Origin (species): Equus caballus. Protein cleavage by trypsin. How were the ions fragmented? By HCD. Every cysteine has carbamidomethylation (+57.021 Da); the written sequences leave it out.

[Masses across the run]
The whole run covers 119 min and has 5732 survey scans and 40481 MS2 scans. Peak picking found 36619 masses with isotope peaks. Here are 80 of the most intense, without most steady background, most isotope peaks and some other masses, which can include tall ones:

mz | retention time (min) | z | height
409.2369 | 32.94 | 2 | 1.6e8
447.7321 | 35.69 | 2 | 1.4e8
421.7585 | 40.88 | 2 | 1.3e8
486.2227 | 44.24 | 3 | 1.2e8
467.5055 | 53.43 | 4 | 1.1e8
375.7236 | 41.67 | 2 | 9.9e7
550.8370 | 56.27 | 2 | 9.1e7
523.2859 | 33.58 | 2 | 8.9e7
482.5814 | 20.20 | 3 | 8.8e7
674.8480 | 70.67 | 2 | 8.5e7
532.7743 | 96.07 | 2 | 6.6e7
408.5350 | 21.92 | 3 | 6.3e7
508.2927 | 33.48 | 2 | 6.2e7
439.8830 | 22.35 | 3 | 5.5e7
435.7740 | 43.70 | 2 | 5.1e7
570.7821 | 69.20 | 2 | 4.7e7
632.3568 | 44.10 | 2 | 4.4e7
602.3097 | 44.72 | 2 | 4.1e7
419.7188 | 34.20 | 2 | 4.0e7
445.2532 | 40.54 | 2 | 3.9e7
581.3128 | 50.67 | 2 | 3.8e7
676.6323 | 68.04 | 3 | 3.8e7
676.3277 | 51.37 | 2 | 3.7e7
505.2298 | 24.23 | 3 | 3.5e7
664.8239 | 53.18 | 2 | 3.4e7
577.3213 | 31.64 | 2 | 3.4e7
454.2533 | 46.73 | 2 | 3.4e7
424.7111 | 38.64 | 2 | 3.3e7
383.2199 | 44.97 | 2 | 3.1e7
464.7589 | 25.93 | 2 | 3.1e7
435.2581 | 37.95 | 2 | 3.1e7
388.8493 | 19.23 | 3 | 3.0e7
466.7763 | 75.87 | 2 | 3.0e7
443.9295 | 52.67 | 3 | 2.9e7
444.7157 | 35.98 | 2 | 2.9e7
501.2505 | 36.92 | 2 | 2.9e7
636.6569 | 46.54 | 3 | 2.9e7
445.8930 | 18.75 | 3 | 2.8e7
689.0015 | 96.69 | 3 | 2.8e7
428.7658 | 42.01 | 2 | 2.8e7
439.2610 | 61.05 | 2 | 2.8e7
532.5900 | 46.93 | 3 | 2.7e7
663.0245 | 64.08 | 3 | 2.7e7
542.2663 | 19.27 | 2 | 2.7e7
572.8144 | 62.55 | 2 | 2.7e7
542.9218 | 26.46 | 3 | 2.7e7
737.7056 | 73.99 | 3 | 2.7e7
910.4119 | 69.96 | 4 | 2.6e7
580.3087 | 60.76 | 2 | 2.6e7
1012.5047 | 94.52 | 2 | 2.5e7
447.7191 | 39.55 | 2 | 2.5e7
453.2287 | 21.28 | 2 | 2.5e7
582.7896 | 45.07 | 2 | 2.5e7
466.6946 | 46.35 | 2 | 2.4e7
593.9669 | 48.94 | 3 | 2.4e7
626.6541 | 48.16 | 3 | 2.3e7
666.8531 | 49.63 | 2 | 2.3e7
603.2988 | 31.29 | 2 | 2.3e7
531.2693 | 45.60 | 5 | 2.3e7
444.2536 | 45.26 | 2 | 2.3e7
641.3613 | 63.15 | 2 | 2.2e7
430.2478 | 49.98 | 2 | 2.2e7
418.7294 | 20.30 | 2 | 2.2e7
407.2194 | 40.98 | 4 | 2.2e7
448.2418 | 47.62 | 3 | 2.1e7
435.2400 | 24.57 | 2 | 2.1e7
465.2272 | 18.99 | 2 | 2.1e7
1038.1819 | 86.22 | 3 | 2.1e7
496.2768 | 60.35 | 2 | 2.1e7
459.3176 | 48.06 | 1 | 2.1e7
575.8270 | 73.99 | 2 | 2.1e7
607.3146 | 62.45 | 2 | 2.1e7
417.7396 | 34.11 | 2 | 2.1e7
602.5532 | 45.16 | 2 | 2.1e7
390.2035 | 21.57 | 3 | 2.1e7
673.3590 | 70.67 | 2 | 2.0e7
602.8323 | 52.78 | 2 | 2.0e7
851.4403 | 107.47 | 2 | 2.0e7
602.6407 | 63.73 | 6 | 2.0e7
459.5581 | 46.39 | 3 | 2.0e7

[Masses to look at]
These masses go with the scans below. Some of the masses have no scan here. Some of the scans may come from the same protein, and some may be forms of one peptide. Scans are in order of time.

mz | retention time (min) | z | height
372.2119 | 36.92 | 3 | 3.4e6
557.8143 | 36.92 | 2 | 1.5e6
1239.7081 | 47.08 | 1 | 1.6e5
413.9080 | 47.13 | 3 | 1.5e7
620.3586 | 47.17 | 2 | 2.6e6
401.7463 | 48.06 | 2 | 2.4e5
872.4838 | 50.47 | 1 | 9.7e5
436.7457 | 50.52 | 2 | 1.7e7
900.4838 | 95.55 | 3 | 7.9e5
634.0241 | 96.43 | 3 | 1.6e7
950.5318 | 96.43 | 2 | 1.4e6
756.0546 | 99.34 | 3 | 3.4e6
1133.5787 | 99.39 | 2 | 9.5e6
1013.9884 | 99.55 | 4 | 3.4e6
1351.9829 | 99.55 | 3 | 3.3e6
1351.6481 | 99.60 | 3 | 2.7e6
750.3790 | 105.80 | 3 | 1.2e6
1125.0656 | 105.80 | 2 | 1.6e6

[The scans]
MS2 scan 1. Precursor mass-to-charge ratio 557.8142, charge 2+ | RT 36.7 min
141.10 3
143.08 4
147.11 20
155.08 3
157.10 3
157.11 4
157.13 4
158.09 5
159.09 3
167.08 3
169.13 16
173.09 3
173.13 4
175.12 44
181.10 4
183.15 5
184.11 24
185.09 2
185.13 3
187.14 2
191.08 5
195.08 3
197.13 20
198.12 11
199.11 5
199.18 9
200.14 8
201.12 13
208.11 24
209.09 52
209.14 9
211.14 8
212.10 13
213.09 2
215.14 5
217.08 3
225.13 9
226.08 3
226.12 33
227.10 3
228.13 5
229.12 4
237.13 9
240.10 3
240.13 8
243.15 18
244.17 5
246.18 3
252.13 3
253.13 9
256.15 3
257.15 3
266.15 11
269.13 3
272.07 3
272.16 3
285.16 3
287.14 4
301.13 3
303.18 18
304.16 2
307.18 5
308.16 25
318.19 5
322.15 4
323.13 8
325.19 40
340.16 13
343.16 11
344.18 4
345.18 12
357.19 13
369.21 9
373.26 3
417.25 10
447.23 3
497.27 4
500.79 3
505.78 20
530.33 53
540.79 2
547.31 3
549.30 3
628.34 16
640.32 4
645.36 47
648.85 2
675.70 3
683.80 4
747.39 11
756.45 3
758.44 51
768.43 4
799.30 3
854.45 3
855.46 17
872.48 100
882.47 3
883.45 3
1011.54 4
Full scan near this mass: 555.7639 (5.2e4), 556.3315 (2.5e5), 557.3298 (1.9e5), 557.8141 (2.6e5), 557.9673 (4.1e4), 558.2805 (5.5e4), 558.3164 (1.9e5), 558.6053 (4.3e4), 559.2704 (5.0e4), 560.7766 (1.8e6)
Hits: {"NKNIDILER": 0.99}
Source protein: Vanin 2 (VNN1, A0A5F5Q314)
Fragment ions: 157.11 = y1-18 | 158.09 = y1-17 | 175.12 = y1 | 200.14 = int. NI-28 | 201.12 = int. ID-28 | 225.13 = b2-18 | 226.12 = b2-17 | 228.13 = int. NI | 229.12 = int. ID | 243.15 = b2 | 287.14 = y2-17 | 304.16 = y2 | 340.16 = b3-17 | 343.16 = int. NID | 357.19 = b3 | 417.25 = y3 | 500.79 = y8^2+ | 530.33 = y4 | 549.30 = p-17^2+ | 645.36 = y5 | 758.44 = y6 | 855.46 = y7-17 | 872.48 = y7

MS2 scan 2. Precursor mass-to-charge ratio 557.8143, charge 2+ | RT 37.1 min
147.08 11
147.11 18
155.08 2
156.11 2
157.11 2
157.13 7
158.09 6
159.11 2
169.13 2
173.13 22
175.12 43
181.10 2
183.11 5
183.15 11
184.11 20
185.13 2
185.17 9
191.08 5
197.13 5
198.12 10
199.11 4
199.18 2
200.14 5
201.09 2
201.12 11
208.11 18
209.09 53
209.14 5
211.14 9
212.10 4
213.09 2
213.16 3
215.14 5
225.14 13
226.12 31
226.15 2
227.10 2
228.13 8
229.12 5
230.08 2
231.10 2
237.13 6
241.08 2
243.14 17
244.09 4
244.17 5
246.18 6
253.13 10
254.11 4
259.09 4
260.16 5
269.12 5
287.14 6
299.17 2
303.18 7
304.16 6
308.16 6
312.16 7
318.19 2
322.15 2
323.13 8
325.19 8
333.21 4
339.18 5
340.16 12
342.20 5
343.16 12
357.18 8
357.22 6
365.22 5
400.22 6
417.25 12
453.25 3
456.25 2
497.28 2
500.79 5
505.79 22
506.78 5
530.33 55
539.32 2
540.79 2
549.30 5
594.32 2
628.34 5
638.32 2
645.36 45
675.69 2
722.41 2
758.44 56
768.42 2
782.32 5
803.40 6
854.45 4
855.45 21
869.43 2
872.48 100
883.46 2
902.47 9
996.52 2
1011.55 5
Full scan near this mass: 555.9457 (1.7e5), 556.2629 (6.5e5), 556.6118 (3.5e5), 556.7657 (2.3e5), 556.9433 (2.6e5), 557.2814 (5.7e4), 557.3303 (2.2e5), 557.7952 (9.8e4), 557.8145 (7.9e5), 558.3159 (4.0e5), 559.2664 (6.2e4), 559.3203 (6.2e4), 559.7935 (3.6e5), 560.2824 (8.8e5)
The same precursor as scan 1 and at about the same time. The peaks in common include that scan's y1, y2, y3, y4, y5, y6, y7 and y8^2+.
Hits: {"NKNIDILER": 0.99}
Source protein: Vanin 2 (VNN1, A0A5F5Q314)
Fragment ions: 157.11 = y1-18 | 158.09 = y1-17 | 175.12 = y1 | 200.14 = int. NI-28 | 201.12 = int. ID-28 | 225.14 = b2-18 | 226.12 = b2-17 | 228.13 = int. NI | 229.12 = int. ID | 243.14 = b2 | 287.14 = y2-17 | 304.16 = y2 | 339.18 = b3-18 | 340.16 = b3-17 | 342.20 = int. IDI | 343.16 = int. NID | 400.22 = y3-17 | 417.25 = y3 | 453.25 = b4-17 | 456.25 = int. NIDI | 500.79 = y8^2+ | 530.33 = y4 | 549.30 = p-17^2+ | 628.34 = y5-17 | 645.36 = y5 | 758.44 = y6 | 855.45 = y7-17 | 872.48 = y7

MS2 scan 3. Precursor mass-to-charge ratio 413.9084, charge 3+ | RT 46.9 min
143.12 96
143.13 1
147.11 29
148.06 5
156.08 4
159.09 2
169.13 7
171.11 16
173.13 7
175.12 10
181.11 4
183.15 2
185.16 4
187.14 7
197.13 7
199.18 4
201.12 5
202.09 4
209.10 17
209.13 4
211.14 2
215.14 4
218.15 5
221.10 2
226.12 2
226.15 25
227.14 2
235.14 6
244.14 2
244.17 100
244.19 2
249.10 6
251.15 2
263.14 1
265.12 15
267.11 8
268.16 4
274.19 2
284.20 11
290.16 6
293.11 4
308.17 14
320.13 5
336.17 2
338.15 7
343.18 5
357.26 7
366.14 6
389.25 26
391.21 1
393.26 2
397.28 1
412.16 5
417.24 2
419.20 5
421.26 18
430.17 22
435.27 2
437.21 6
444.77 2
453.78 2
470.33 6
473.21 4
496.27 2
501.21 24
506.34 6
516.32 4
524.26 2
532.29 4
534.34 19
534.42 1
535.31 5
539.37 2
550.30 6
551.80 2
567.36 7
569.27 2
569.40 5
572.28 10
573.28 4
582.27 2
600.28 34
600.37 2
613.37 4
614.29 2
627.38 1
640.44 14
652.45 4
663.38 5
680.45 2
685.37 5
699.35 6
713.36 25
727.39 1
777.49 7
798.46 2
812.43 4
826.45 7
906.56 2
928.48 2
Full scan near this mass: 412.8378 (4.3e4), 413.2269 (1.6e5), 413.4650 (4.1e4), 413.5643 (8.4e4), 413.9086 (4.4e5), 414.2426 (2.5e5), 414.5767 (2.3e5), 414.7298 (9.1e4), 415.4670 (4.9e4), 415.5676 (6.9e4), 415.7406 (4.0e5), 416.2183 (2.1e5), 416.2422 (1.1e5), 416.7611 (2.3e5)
Hits: {"AVYEHAVILPK": 0.99}
Source protein: Vanin 2 (VNN1, A0A5F5Q314)
Fragment ions: 143.12 = a2 | 147.11 = y1 | 171.11 = b2 | 181.11 = int. HA-28 | 183.15 = int. LP-28 | 209.10 = int. HA | 211.14 = int. LP | 226.15 = y2-18 | 227.14 = y2-17 | 235.14 = int. VY-28 | 244.17 = y2 | 249.10 = int. EH-18 | 263.14 = int. VY | 265.12 = int. YE-28 | 267.11 = int. EH | 284.20 = int. AVI | 293.11 = int. YE | 308.17 = int. HAV | 320.13 = int. EHA-18 | 338.15 = int. EHA | 389.25 = y7^2+ | 397.28 = int. AVIL | 412.16 = int. YEH-18 | 421.26 = int. HAVI | 430.17 = int. YEH | 437.21 = int. EHAV | 444.77 = y8-18^2+ | 453.78 = y8^2+ | 470.33 = y4 | 501.21 = int. YEHA | 535.31 = y9^2+ | 569.40 = y5 | 572.28 = a5 | 582.27 = b5-18 | 600.28 = b5 | 640.44 = y6 | 777.49 = y7

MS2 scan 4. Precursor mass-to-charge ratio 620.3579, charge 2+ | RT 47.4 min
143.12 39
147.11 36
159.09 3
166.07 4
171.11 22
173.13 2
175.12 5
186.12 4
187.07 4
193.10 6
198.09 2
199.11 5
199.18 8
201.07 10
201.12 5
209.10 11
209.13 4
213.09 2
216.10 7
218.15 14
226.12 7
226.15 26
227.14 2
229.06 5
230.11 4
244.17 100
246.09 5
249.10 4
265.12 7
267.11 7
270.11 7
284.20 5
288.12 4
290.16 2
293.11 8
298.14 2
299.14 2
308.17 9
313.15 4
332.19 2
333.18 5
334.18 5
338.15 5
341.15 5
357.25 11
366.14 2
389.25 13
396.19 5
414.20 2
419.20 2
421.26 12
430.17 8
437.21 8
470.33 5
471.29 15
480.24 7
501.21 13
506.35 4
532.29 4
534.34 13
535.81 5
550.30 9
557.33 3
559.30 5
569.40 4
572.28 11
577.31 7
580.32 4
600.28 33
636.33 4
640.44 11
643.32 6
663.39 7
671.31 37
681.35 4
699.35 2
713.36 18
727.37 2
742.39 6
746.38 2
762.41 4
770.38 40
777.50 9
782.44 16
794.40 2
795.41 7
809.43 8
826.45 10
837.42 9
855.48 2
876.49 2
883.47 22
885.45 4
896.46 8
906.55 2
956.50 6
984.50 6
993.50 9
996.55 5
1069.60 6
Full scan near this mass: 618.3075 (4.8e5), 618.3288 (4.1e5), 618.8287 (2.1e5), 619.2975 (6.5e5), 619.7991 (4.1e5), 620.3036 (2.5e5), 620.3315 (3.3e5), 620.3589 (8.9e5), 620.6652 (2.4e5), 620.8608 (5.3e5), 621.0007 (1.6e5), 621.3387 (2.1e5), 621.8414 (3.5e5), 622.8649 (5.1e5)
Same neutral mass as scan 3, at another charge. Shared peaks include that scan's b5, y1, y2, y4, y5, y6, y7 and y7^2+.
Hits: {"AVYEHAVILPK": 0.99}
Source protein: Vanin 2 (VNN1, A0A5F5Q314)
Fragment ions: 143.12 = a2 | 147.11 = y1 | 171.11 = b2 | 209.10 = int. HA | 226.15 = y2-18 | 227.14 = y2-17 | 244.17 = y2 | 249.10 = int. EH-18 | 265.12 = int. YE-28 | 267.11 = int. EH | 284.20 = int. AVI | 293.11 = int. YE | 308.17 = int. HAV | 334.18 = b3 | 338.15 = int. EHA | 357.25 = y3 | 389.25 = y7^2+ | 421.26 = int. HAVI | 430.17 = int. YEH | 437.21 = int. EHAV | 470.33 = y4 | 501.21 = int. YEHA | 569.40 = y5 | 572.28 = a5 | 600.28 = b5 | 640.44 = y6 | 643.32 = a6 | 671.31 = b6 | 742.39 = a7 | 770.38 = b7 | 777.50 = y7 | 855.48 = a8 | 883.47 = b8 | 906.55 = y8 | 996.55 = b9 | 1069.60 = y9

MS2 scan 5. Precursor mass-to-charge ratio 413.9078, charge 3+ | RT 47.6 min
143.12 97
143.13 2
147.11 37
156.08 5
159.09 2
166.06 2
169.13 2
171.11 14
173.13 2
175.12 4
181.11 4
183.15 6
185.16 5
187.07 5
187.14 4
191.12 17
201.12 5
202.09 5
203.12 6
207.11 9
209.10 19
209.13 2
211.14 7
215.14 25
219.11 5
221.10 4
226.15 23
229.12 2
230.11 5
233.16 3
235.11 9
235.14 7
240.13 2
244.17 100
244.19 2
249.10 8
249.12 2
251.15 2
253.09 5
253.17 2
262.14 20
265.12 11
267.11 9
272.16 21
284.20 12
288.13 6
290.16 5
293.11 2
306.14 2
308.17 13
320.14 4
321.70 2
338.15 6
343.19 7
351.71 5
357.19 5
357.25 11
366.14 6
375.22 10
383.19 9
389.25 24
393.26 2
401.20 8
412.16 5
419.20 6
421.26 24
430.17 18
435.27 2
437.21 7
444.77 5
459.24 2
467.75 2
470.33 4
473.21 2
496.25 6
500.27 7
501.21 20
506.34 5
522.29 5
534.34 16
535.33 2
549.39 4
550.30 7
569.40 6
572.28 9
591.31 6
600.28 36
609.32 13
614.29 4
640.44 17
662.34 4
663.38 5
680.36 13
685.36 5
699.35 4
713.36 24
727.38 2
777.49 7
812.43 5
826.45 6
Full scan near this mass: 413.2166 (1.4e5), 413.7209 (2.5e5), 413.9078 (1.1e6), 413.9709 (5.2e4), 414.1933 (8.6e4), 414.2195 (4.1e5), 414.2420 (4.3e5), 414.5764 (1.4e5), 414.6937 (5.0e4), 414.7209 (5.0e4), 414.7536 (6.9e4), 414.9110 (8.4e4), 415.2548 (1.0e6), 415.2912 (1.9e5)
Same neutral mass as scan 4, in a different charge state and at about the same time. The peaks in common include scan 4's y1, y2, y3, y4, y5, y6, y7 and y7^2+.
Hits: {"AVYEHAVILPK": 0.99}
Source protein: Vanin 2 (VNN1, A0A5F5Q314)
Fragment ions: 143.12 = a2 | 147.11 = y1 | 171.11 = b2 | 226.15 = y2-18 | 244.17 = y2 | 284.20 = int. AVI | 308.17 = int. HAV | 320.14 = int. EHA-18 | 338.15 = int. EHA | 357.25 = y3 | 389.25 = y7^2+ | 412.16 = int. YEH-18 | 421.26 = int. HAVI | 430.17 = int. YEH | 437.21 = int. EHAV | 444.77 = y8-18^2+ | 470.33 = y4 | 501.21 = int. YEHA | 569.40 = y5 | 572.28 = a5 | 600.28 = b5 | 640.44 = y6 | 777.49 = y7

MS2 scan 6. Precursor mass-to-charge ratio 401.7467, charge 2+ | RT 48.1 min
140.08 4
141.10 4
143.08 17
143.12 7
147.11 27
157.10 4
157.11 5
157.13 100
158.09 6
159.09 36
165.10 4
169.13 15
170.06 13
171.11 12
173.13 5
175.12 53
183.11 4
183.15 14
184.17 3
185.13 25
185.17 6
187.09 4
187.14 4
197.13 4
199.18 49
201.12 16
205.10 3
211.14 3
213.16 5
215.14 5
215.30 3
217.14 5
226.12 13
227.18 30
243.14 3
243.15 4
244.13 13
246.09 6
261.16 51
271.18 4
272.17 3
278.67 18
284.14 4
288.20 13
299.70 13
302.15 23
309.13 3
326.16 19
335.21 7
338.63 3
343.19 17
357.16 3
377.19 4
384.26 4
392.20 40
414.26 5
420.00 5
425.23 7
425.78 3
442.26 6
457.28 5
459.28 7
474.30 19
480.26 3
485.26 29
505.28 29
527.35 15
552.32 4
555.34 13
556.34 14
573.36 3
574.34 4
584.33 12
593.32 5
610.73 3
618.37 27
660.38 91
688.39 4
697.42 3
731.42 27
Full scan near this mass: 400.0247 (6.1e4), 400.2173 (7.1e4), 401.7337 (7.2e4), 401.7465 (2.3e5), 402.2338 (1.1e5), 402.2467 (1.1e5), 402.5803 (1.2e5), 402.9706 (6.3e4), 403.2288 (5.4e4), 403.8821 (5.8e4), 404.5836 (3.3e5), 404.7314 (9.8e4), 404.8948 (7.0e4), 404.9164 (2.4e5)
Hits: {"ALLLMNK": 0.95}
Source protein: Vanin 2 (VNN1, A0A5F5Q314)
Fragment ions: 147.11 = y1 | 157.13 = a2 | 185.13 = b2 | 244.13 = y2-17 | 261.16 = y2 | 392.20 = y3 | 505.28 = y4 | 618.37 = y5

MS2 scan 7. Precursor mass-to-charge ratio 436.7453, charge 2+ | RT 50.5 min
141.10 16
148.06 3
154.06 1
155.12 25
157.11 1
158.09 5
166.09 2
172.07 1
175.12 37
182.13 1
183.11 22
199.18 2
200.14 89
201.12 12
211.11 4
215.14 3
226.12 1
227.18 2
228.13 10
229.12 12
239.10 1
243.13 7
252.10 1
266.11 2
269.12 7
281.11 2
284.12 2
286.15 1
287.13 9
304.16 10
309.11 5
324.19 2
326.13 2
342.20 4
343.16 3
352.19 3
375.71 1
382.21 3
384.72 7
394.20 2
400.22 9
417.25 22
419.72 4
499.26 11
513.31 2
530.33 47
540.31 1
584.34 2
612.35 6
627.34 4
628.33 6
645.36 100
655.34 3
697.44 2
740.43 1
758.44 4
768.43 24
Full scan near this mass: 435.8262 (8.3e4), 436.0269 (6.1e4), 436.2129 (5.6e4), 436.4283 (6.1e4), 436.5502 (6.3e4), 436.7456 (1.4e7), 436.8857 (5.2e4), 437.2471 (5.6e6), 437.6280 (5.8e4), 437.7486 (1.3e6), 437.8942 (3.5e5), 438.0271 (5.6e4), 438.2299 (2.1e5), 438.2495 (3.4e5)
Relative to scan 1, the neutral mass is about 242.14 Da lighter. Shared peaks include that scan's y1, y2, y3, y4, y5 and y6.
Hits: {"NIDILER": 0.99}
Source protein: Vanin 2 (VNN1, A0A5F5Q314)
Fragment ions: 157.11 = y1-18 | 158.09 = y1-17 | 175.12 = y1 | 199.18 = int. IL-28 | 200.14 = a2 | 201.12 = int. ID-28 | 211.11 = b2-17 | 215.14 = int. LE-28 | 227.18 = int. IL | 228.13 = b2 | 229.12 = int. ID | 243.13 = int. LE | 286.15 = y2-18 | 287.13 = y2-17 | 304.16 = y2 | 326.13 = b3-17 | 342.20 = int. IDI | 343.16 = b3 | 400.22 = y3-17 | 417.25 = y3 | 513.31 = y4-17 | 530.33 = y4 | 627.34 = y5-18 | 628.33 = y5-17 | 645.36 = y5 | 740.43 = y6-18 | 758.44 = y6

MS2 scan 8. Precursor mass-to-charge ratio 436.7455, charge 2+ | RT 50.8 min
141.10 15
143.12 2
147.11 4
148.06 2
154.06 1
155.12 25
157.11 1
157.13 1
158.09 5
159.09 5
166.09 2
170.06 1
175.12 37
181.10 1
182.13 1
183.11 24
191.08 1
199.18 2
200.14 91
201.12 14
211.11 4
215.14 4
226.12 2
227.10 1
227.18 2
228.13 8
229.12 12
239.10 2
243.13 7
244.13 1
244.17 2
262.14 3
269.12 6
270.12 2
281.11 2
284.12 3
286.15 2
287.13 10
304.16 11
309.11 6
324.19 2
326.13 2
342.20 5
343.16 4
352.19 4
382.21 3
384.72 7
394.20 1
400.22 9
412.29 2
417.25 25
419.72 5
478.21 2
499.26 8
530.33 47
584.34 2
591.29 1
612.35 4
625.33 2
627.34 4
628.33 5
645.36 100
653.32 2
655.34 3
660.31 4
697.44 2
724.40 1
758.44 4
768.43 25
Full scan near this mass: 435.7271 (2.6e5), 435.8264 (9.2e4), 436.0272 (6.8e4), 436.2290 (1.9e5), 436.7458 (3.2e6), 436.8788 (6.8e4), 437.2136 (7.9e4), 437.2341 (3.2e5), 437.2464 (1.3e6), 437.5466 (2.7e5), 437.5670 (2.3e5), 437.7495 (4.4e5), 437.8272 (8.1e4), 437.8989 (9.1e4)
The same precursor as scan 7 and at about the same time. The peaks in common include scan 7's b2, b3, y1, y2, y3, y4, y5 and y6.
Hits: {"NIDILER": 0.99}
Source protein: Vanin 2 (VNN1, A0A5F5Q314)
Fragment ions: 157.11 = y1-18 | 158.09 = y1-17 | 175.12 = y1 | 199.18 = int. IL-28 | 200.14 = a2 | 201.12 = int. ID-28 | 211.11 = b2-17 | 215.14 = int. LE-28 | 227.18 = int. IL | 228.13 = b2 | 229.12 = int. ID | 243.13 = int. LE | 286.15 = y2-18 | 287.13 = y2-17 | 304.16 = y2 | 326.13 = b3-17 | 342.20 = int. IDI | 343.16 = b3 | 400.22 = y3-17 | 417.25 = y3 | 530.33 = y4 | 627.34 = y5-18 | 628.33 = y5-17 | 645.36 = y5 | 758.44 = y6

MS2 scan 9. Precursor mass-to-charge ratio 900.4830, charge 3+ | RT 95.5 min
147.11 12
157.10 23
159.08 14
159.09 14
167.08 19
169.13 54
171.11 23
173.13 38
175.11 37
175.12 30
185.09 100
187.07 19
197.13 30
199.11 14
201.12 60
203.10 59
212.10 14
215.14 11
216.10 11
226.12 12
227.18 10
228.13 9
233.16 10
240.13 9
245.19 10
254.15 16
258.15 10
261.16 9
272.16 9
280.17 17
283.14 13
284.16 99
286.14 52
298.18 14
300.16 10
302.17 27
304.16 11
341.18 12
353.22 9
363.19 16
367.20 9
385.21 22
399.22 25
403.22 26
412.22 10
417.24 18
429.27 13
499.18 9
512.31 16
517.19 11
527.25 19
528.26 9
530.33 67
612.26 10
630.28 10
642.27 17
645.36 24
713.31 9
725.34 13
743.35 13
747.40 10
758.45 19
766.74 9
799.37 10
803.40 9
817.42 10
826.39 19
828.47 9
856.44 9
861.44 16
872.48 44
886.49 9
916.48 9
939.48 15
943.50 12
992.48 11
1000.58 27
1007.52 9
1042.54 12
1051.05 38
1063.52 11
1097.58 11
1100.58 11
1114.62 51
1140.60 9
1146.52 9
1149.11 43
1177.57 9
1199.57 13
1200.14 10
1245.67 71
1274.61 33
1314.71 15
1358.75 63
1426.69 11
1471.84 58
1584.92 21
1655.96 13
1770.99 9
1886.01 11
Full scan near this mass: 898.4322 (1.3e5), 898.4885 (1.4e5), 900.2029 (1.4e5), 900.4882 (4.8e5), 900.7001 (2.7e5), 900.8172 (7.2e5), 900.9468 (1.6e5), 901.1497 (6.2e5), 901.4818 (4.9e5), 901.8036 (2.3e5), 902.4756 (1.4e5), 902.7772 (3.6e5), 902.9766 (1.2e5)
Compared with scan 2, this peptide measures about 1584.81 Da heavier. Shared peaks include scan 2's y1, y2, y3, y4, y5, y6 and y7.
Hits: {"TTVTPVSQDDALLLMNKNIDILER": 0.99}
Source protein: Vanin 2 (VNN1, A0A5F5Q314)
Fragment ions: 159.08 = int. DA-28 | 169.13 = int. PV-28 | 171.11 = int. TP-28 | 173.13 = int. TV-28 | 175.11 = a2 | 175.12 = y1 | 185.09 = b2-18 | 187.07 = int. DA | 197.13 = int. PV | 199.11 = int. TP | 201.12 = int. TV | 203.10 = b2 | 216.10 = int. SQ | 227.18 = int. LL | 228.13 = int. NI | 280.17 = int. VTP-18 | 284.16 = b3-18 | 298.18 = int. VTP | 300.16 = int. DAL | 302.17 = b3 | 304.16 = y2 | 385.21 = b4-18 | 399.22 = int. TVTP | 403.22 = b4 | 412.22 = int. PVSQ | 417.24 = y3 | 527.25 = int. PVSQD | 530.33 = y4 | 642.27 = int. PVSQDD | 645.36 = y5 | 758.45 = y6 | 828.47 = y14^2+ | 872.48 = y7 | 943.50 = y16^2+ | 1000.58 = y8 | 1007.52 = y17^2+ | 1042.54 = y18-17^2+ | 1051.05 = y18^2+ | 1097.58 = y9-17 | 1100.58 = y19^2+ | 1114.62 = y9 | 1140.60 = y20-17^2+ | 1149.11 = y20^2+ | 1245.67 = y10 | 1358.75 = y11 | 1471.84 = y12 | 1584.92 = y13 | 1655.96 = y14 | 1770.99 = y15 | 1886.01 = y16

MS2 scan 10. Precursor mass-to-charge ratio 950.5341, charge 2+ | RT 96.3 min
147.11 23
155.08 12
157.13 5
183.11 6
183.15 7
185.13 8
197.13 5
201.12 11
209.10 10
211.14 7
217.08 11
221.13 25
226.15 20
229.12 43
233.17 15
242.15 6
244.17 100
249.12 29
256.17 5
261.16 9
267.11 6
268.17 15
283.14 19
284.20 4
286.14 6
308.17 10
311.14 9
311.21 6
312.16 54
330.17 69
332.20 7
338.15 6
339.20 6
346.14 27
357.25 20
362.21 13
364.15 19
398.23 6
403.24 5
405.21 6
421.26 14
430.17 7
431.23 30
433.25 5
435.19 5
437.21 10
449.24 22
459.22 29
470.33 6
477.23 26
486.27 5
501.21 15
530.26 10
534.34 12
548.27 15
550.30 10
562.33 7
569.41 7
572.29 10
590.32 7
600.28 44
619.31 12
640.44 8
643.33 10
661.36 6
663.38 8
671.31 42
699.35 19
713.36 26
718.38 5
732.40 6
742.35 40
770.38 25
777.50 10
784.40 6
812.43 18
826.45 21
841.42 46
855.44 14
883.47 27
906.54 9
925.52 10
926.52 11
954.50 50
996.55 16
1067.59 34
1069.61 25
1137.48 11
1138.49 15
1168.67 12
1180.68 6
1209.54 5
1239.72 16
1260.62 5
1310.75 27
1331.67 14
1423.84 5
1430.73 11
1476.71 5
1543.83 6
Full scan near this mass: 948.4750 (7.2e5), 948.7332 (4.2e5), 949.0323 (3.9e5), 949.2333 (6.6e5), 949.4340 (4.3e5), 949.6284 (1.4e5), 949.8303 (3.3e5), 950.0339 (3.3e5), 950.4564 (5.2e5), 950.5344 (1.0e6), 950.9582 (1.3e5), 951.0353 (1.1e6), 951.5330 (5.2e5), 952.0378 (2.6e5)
Compared with scan 3, this peptide measures about 660.35 Da heavier. Recurring here: that scan's y1, y2, y4, y5, y6 and y7. Shifted by that mass: scan 3's b5 to 1260.62 (b11 here).
Hits: {"LDTFIAAVYEHAVILPK": 0.99}
Source protein: Vanin 2 (VNN1, A0A5F5Q314)
Fragment ions: 147.11 = y1 | 201.12 = a2 | 226.15 = y2-18 | 229.12 = b2 | 242.15 = int. AAV | 244.17 = y2 | 256.17 = int. IAA | 284.20 = int. AVI | 308.17 = int. HAV | 312.16 = b3-18 | 330.17 = b3 | 332.20 = int. FIA | 338.15 = int. EHA | 346.14 = int. DTF-18 | 357.25 = y3 | 362.21 = int. TFI | 364.15 = int. DTF | 403.24 = int. FIAA | 405.21 = int. AAVY | 421.26 = int. HAVI | 430.17 = int. YEH | 433.25 = int. TFIA | 437.21 = int. EHAV | 449.24 = a4 | 459.22 = b4-18 | 470.33 = y4 | 477.23 = b4 | 501.21 = int. YEHA | 569.41 = y5 | 590.32 = b5 | 640.44 = y6 | 661.36 = b6 | 732.40 = b7 | 777.50 = y7 | 906.54 = y8 | 1069.61 = y9 | 1168.67 = y10 | 1239.72 = y11 | 1260.62 = b11 | 1310.75 = y12 | 1331.67 = b12 | 1423.84 = y13 | 1430.73 = b13 | 1543.83 = b14

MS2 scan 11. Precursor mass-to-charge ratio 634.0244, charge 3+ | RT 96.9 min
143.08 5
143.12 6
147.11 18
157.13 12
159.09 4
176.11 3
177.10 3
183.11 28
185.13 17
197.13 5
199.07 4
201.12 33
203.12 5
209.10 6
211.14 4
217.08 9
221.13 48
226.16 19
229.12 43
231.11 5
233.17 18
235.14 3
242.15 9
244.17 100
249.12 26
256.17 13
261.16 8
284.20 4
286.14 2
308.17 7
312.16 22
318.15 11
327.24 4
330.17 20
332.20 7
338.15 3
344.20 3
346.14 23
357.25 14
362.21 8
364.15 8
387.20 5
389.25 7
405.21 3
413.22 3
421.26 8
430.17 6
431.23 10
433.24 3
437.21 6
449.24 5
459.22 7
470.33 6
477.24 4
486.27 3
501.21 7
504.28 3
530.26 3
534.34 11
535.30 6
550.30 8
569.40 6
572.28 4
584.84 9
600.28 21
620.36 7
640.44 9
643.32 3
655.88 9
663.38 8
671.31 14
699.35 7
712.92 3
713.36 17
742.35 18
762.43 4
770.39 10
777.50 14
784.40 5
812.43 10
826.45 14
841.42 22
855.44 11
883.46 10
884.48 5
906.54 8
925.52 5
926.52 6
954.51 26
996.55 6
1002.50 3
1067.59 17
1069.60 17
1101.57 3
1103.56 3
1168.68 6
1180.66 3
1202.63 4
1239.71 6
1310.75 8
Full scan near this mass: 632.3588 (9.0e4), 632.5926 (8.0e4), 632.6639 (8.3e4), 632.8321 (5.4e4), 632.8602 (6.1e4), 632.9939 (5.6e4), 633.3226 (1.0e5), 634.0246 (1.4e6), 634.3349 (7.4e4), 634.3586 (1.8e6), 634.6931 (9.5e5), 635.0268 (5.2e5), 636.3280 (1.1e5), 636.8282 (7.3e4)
The same neutral mass as scan 10, in a different charge state. Recurring here: scan 10's y5, y6, y7, y8, y9, y10, y11 and y12.
Hits: {"LDTFIAAVYEHAVILPK": 0.99}
Source protein: Vanin 2 (VNN1, A0A5F5Q314)
Fragment ions: 147.11 = y1 | 201.12 = a2 | 226.16 = y2-18 | 229.12 = b2 | 242.15 = int. AAV | 244.17 = y2 | 256.17 = int. IAA | 284.20 = int. AVI | 308.17 = int. HAV | 312.16 = b3-18 | 330.17 = b3 | 332.20 = int. FIA | 338.15 = int. EHA | 344.20 = int. TFI-18 | 346.14 = int. DTF-18 | 357.25 = y3 | 362.21 = int. TFI | 364.15 = int. DTF | 389.25 = y7^2+ | 405.21 = int. AAVY | 421.26 = int. HAVI | 430.17 = int. YEH | 433.24 = int. TFIA | 437.21 = int. EHAV | 449.24 = a4 | 459.22 = b4-18 | 470.33 = y4 | 477.24 = b4 | 501.21 = int. YEHA | 535.30 = y9^2+ | 569.40 = y5 | 584.84 = y10^2+ | 620.36 = y11^2+ | 640.44 = y6 | 655.88 = y12^2+ | 777.50 = y7 | 906.54 = y8 | 1069.60 = y9 | 1168.68 = y10 | 1239.71 = y11 | 1310.75 = y12

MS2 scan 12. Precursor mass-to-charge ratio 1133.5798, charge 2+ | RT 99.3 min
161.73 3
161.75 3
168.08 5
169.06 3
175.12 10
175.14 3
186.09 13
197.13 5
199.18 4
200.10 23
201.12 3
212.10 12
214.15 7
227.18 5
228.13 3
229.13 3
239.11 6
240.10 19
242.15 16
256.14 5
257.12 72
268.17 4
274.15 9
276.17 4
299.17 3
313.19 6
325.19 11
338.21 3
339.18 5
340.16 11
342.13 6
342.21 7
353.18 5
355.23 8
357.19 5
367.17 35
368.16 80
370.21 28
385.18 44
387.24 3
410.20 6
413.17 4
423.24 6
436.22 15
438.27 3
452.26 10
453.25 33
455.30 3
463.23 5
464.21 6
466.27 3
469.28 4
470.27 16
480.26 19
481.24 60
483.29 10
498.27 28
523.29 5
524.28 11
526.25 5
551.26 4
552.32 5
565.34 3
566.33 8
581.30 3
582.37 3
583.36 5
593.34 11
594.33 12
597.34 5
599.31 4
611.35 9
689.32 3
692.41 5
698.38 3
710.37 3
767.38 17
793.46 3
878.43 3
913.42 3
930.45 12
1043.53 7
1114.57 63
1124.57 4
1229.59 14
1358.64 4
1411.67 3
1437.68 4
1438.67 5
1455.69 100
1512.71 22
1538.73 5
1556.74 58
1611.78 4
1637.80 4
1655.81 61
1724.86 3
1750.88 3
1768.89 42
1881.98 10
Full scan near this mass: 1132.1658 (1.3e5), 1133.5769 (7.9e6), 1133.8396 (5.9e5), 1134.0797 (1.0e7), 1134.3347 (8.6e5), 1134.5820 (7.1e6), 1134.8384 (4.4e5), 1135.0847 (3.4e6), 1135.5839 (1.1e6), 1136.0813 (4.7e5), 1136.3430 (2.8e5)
Hits: {"QGAQIIVTPEDALYGWTFTR": 0.99}
Source protein: Vanin 2 (VNN1, A0A5F5Q314)
Fragment ions: 168.08 = b2-18 | 169.06 = b2-17 | 175.12 = y1 | 186.09 = b2 | 199.18 = int. II-28 | 200.10 = int. AQ | 201.12 = int. VT | 214.15 = int. QI-28 | 227.18 = int. II | 229.13 = a3 | 239.11 = b3-18 | 240.10 = b3-17 | 242.15 = int. QI | 257.12 = b3 | 276.17 = y2 | 313.19 = int. AQI | 342.13 = int. PED | 355.23 = int. QII | 357.19 = a4 | 367.17 = b4-18 | 368.16 = b4-17 | 370.21 = int. GAQI | 385.18 = b4 | 413.17 = int. PEDA | 423.24 = y3 | 470.27 = a5 | 480.26 = b5-18 | 481.24 = b5-17 | 498.27 = b5 | 524.28 = y4 | 526.25 = int. PEDAL | 583.36 = a6 | 593.34 = b6-18 | 594.33 = b6-17 | 611.35 = b6 | 689.32 = int. PEDALY | 692.41 = b7-18 | 710.37 = y5 | 767.38 = y6 | 793.46 = b8-18 | 913.42 = y7-17 | 930.45 = y7 | 1043.53 = y8 | 1114.57 = y9 | 1124.57 = p-18^2+ | 1229.59 = y10 | 1358.64 = y11 | 1437.68 = y12-18 | 1438.67 = y12-17 | 1455.69 = y12 | 1538.73 = y13-18 | 1556.74 = y13 | 1637.80 = y14-18 | 1655.81 = y14 | 1724.86 = b16-18 | 1750.88 = y15-18 | 1768.89 = y15 | 1881.98 = y16

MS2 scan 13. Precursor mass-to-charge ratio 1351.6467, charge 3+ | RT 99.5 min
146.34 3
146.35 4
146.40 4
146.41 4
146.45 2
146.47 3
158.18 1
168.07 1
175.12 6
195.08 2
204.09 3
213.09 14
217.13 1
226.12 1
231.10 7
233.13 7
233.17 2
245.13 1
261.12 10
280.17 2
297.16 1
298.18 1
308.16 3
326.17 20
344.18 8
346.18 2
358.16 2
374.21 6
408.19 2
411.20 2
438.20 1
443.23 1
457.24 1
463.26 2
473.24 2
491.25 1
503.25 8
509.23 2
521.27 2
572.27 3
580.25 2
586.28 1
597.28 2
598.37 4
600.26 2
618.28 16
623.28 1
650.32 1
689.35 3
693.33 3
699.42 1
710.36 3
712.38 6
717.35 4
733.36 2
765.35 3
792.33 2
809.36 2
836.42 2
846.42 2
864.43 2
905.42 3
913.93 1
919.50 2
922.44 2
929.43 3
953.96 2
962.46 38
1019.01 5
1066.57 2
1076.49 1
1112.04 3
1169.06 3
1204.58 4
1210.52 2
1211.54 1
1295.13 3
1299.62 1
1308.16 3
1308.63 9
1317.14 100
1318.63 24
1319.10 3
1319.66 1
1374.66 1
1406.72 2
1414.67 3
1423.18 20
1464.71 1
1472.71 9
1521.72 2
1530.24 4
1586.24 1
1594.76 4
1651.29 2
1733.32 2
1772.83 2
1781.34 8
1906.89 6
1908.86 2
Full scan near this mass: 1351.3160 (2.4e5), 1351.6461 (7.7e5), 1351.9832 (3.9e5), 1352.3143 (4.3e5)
Hits: {"ETIFPYLEDVPDPQANWIPCQDSNRFGYTPVQVR picked at isotope +1": 0.99}
Source protein: Vanin 2 (VNN1, A0A5F5Q314)
Fragment ions: 175.12 = y1 | 213.09 = b2-18 | 217.13 = int. FP-28 | 226.12 = int. PQ | 231.10 = b2 | 233.13 = int. PY-28 | 245.13 = int. FP | 261.12 = int. PY | 280.17 = int. TPV-18 | 297.16 = int. PQA | 298.18 = int. TPV | 326.17 = b3-18 | 344.18 = b3 | 358.16 = int. LED | 374.21 = int. PYL | 408.19 = int. FPY | 411.20 = int. PQAN | 438.20 = int. PDPQ | 463.26 = a4 | 473.24 = b4-18 | 491.25 = b4 | 503.25 = int. PYLE | 509.23 = int. PDPQA | 521.27 = int. IFPY | 597.28 = int. PQANW | 598.37 = y5 | 618.28 = int. PYLED | 623.28 = int. PDPQAN | 699.42 = y6 | 710.36 = int. PQANWI | 712.38 = y12^2+ | 717.35 = int. PYLEDV | 733.36 = b6-18 | 905.42 = y15-17^2+ | 913.93 = y15^2+ | 919.50 = y8 | 953.96 = y16-17^2+ | 962.46 = y16^2+ | 1019.01 = y17^2+ | 1066.57 = y9 | 1112.04 = y18^2+ | 1169.06 = y19^2+ | 1204.58 = y20^2+ | 1308.63 = y22-17^2+ | 1317.14 = y22^2+ | 1374.66 = y23^2+ | 1406.72 = y12-17 | 1414.67 = y24-17^2+ | 1423.18 = y24^2+ | 1472.71 = y25^2+ | 1530.24 = y26^2+ | 1586.24 = y27-17^2+ | 1594.76 = y27^2+ | 1651.29 = y28^2+ | 1772.83 = y30-17^2+ | 1781.34 = y30^2+ | 1906.89 = y16-17

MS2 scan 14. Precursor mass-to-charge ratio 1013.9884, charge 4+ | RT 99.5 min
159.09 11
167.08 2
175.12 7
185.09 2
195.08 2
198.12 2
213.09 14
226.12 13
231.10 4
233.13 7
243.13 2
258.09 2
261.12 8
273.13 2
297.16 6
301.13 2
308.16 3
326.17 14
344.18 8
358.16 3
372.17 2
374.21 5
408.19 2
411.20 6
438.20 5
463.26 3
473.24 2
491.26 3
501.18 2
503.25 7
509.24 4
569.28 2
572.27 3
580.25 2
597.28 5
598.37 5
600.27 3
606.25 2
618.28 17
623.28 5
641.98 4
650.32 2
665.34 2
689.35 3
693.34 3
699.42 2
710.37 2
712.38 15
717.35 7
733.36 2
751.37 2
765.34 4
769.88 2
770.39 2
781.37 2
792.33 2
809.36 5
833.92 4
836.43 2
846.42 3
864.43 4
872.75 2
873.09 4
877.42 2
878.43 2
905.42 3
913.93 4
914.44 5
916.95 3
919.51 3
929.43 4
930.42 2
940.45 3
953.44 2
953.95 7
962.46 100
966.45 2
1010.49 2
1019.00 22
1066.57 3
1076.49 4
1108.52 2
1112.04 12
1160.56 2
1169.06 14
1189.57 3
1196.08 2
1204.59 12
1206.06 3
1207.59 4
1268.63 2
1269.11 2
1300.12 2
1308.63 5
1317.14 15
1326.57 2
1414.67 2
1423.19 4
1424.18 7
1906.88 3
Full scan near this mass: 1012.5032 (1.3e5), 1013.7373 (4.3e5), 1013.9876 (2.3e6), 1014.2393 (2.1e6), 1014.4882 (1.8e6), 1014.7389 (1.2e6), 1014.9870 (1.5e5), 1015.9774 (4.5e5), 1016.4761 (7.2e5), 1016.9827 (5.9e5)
Hits: {"ETIFPYLEDVPDPQANWIPCQDSNRFGYTPVQVR picked at isotope +1": 0.99}
Source protein: Vanin 2 (VNN1, A0A5F5Q314)
Fragment ions: 159.09 = immonium W | 175.12 = y1 | 198.12 = int. PQ-28 | 213.09 = b2-18 | 226.12 = int. PQ | 231.10 = b2 | 233.13 = int. PY-28 | 258.09 = int. PC | 261.12 = int. PY | 273.13 = int. NW-28 | 297.16 = int. PQA | 301.13 = int. NW | 326.17 = b3-18 | 344.18 = b3 | 358.16 = int. LED | 372.17 = int. ANW | 374.21 = int. PYL | 408.19 = int. FPY | 411.20 = int. PQAN | 438.20 = int. PDPQ | 463.26 = a4 | 473.24 = b4-18 | 491.26 = b4 | 501.18 = int. PCQD | 503.25 = int. PYLE | 509.24 = int. PDPQA | 597.28 = int. PQANW | 598.37 = y5 | 618.28 = int. PYLED | 623.28 = int. PDPQAN | 641.98 = y16^3+ | 699.42 = y6 | 710.37 = int. PQANWI | 712.38 = y12^2+ | 717.35 = int. PYLEDV | 733.36 = b6-18 | 751.37 = b6 | 769.88 = y13^2+ | 770.39 = y13^2+ 13C | 833.92 = y14^2+ | 878.43 = y22^3+ | 905.42 = y15-17^2+ | 913.93 = y15^2+ | 914.44 = y15^2+ 13C | 919.51 = y8 | 953.44 = y16-18^2+ | 953.95 = y16-17^2+ | 962.46 = y16^2+ | 1010.49 = y17-17^2+ | 1019.00 = y17^2+ | 1066.57 = y9 | 1108.52 = b9 | 1112.04 = y18^2+ | 1160.56 = y19-17^2+ | 1169.06 = y19^2+ | 1189.57 = b10-18 | 1196.08 = y20-17^2+ | 1204.59 = y20^2+ | 1207.59 = b10 | 1268.63 = y21^2+ | 1308.63 = y22-17^2+ | 1317.14 = y22^2+ | 1414.67 = y24-17^2+ | 1423.19 = y24^2+ | 1906.88 = y16-17

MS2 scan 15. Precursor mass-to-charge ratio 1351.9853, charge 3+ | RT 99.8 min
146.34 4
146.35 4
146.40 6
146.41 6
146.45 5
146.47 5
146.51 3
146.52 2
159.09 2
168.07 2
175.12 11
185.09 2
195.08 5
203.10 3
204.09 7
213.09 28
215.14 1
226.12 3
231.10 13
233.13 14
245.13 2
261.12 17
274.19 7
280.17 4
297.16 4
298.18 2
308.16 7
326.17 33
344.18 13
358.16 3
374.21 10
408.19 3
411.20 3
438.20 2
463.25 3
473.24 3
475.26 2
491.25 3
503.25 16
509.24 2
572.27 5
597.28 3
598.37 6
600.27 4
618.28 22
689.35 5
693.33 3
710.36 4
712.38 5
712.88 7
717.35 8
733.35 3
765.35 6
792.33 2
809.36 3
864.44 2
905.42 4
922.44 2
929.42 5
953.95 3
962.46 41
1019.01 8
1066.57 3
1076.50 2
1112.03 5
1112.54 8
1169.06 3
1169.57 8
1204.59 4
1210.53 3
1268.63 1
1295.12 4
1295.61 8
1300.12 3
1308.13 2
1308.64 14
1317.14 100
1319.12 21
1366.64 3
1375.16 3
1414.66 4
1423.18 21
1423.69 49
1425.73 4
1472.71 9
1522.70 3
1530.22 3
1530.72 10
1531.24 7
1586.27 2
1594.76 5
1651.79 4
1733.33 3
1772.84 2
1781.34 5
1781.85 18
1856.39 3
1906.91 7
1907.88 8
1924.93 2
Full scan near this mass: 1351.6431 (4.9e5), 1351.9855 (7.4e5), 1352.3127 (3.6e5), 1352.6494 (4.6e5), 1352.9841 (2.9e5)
Hits: {"ETIFPYLEDVPDPQANWIPCQDSNRFGYTPVQVR picked at isotope +2": 0.99}
Source protein: Vanin 2 (VNN1, A0A5F5Q314)
Fragment ions: 159.09 = immonium W | 175.12 = y1 | 203.10 = a2 | 213.09 = b2-18 | 215.14 = int. TI | 226.12 = int. PQ | 231.10 = b2 | 233.13 = int. PY-28 | 245.13 = int. FP | 261.12 = int. PY | 274.19 = y2 | 280.17 = int. TPV-18 | 297.16 = int. PQA | 298.18 = int. TPV | 326.17 = b3-18 | 344.18 = b3 | 358.16 = int. LED | 374.21 = int. PYL | 408.19 = int. FPY | 411.20 = int. PQAN | 438.20 = int. PDPQ | 463.25 = a4 | 473.24 = b4-18 | 491.25 = b4 | 503.25 = int. PYLE | 509.24 = int. PDPQA | 597.28 = int. PQANW | 598.37 = y5 | 618.28 = int. PYLED | 710.36 = int. PQANWI | 712.38 = y12^2+ | 733.35 = b6-18 | 864.44 = b7 | 905.42 = y15-17^2+ | 953.95 = y16-17^2+ | 962.46 = y16^2+ | 1019.01 = y17^2+ | 1066.57 = y9 | 1112.03 = y18^2+ | 1112.54 = y18^2+ 13C | 1169.06 = y19^2+ | 1169.57 = y19^2+ 13C | 1204.59 = y20^2+ | 1268.63 = y21^2+ | 1308.13 = y22-18^2+ | 1308.64 = y22-17^2+ | 1317.14 = y22^2+ | 1414.66 = y24-17^2+ | 1423.18 = y24^2+ | 1423.69 = y24^2+ 13C | 1472.71 = y25^2+ | 1530.22 = y26^2+ | 1530.72 = y26^2+ 13C | 1594.76 = y27^2+ | 1772.84 = y30-17^2+ | 1781.34 = y30^2+ | 1781.85 = y30^2+ 13C | 1906.91 = y16-17

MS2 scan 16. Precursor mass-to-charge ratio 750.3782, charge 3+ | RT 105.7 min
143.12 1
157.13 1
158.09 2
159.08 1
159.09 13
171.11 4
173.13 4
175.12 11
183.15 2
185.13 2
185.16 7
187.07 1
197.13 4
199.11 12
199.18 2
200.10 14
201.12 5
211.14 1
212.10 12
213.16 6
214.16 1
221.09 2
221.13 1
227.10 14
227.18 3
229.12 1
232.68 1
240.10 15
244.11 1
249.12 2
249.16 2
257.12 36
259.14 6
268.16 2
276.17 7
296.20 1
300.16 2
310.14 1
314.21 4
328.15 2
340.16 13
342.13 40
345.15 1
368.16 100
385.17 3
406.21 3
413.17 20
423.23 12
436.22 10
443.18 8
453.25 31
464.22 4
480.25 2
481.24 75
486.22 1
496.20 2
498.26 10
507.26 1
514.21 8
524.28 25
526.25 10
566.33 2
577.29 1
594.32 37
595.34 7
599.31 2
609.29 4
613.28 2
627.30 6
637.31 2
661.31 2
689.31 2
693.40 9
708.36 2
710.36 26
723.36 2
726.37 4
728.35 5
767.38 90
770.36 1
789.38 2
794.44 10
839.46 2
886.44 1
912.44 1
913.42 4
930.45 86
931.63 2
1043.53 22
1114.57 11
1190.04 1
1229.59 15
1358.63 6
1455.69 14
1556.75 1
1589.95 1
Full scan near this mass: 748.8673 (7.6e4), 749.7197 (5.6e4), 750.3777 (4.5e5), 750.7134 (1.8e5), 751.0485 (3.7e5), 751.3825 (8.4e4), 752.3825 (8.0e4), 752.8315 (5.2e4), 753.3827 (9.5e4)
Against scan 12, the neutral mass is about 17.03 Da lighter. The peaks in common include scan 12's y5, y6, y7, y8, y9, y10, y11 and y12. Moved by the same mass: that scan's b3 to 240.10, b4 to 368.16, b5 to 481.24, b6 to 594.32.
Hits: {"(pyro)-QGAQIIVTPEDALYGWTFTR": 0.99}
Source protein: Vanin 2 (VNN1, A0A5F5Q314)
Fragment ions: 157.13 = int. AL-28 | 158.09 = y1-17 | 159.08 = int. DA-28 | 159.09 = immonium W | 171.11 = int. TP-28 | 173.13 = int. VT-28 | 175.12 = y1 | 185.13 = int. AL | 185.16 = int. IV-28 | 187.07 = int. DA | 199.11 = int. TP | 199.18 = int. II-28 | 200.10 = int. AQ | 201.12 = int. VT | 212.10 = a3 | 213.16 = int. IV | 221.09 = int. YG | 221.13 = int. TF-28 | 227.10 = int. PE | 227.18 = int. II | 240.10 = b3 | 244.11 = int. GW | 249.12 = int. TF | 257.12 = int. GAQ | 259.14 = y2-17 | 276.17 = y2 | 296.20 = int. IVT-18 | 300.16 = int. DAL | 310.14 = int. TPE-18 | 314.21 = int. IVT | 328.15 = int. TPE | 340.16 = a4 | 342.13 = int. PED | 345.15 = int. GWT | 368.16 = b4 | 406.21 = y3-17 | 413.17 = int. PEDA | 423.23 = y3 | 443.18 = int. TPED | 453.25 = a5 | 464.22 = b5-17 | 481.24 = b5 | 507.26 = y4-17 | 524.28 = y4 | 526.25 = int. PEDAL | 566.33 = a6 | 594.32 = b6 | 689.31 = int. PEDALY | 693.40 = b7 | 710.36 = y5 | 728.35 = y12^2+ | 767.38 = y6 | 770.36 = y13-17^2+ | 794.44 = b8 | 912.44 = y7-18 | 913.42 = y7-17 | 930.45 = y7 | 1043.53 = y8 | 1114.57 = y9 | 1229.59 = y10 | 1358.63 = y11 | 1455.69 = y12

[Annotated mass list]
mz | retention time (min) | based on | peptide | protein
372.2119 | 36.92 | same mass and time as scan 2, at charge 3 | NKNIDILER | VNN1
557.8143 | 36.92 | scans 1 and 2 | NKNIDILER | VNN1
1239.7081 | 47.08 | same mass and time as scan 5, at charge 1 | AVYEHAVILPK | VNN1
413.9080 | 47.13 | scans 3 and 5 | AVYEHAVILPK | VNN1
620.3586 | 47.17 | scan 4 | AVYEHAVILPK | VNN1
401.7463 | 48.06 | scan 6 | ALLLMNK | VNN1
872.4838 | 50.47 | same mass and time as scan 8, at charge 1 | NIDILER | VNN1
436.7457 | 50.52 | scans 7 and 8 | NIDILER | VNN1
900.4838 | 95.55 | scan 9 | TTVTPVSQDDALLLMNKNIDILER | VNN1
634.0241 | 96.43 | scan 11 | LDTFIAAVYEHAVILPK | VNN1
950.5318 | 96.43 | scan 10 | LDTFIAAVYEHAVILPK | VNN1
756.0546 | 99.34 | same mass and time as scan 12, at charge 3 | QGAQIIVTPEDALYGWTFTR | VNN1
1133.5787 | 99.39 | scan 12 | QGAQIIVTPEDALYGWTFTR | VNN1
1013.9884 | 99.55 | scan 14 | ETIFPYLEDVPDPQANWIPCQDSNRFGYTPVQVR picked at isotope +1 | VNN1
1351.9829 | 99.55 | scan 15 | ETIFPYLEDVPDPQANWIPCQDSNRFGYTPVQVR picked at isotope +2 | VNN1
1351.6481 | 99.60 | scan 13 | ETIFPYLEDVPDPQANWIPCQDSNRFGYTPVQVR picked at isotope +1 | VNN1
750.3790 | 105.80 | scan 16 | (pyro)-QGAQIIVTPEDALYGWTFTR | VNN1
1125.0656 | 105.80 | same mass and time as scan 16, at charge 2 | (pyro)-QGAQIIVTPEDALYGWTFTR | VNN1

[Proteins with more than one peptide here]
- Scans 1, 2, 3, 4, 5, 6, 7, 8, 9, 10, 11, 12, 13, 14, 15 and 16: 8 peptides of Vanin 2 (VNN1, A0A5F5Q314). These scans cover residues 23-63 and 71-124 of its 517 residues.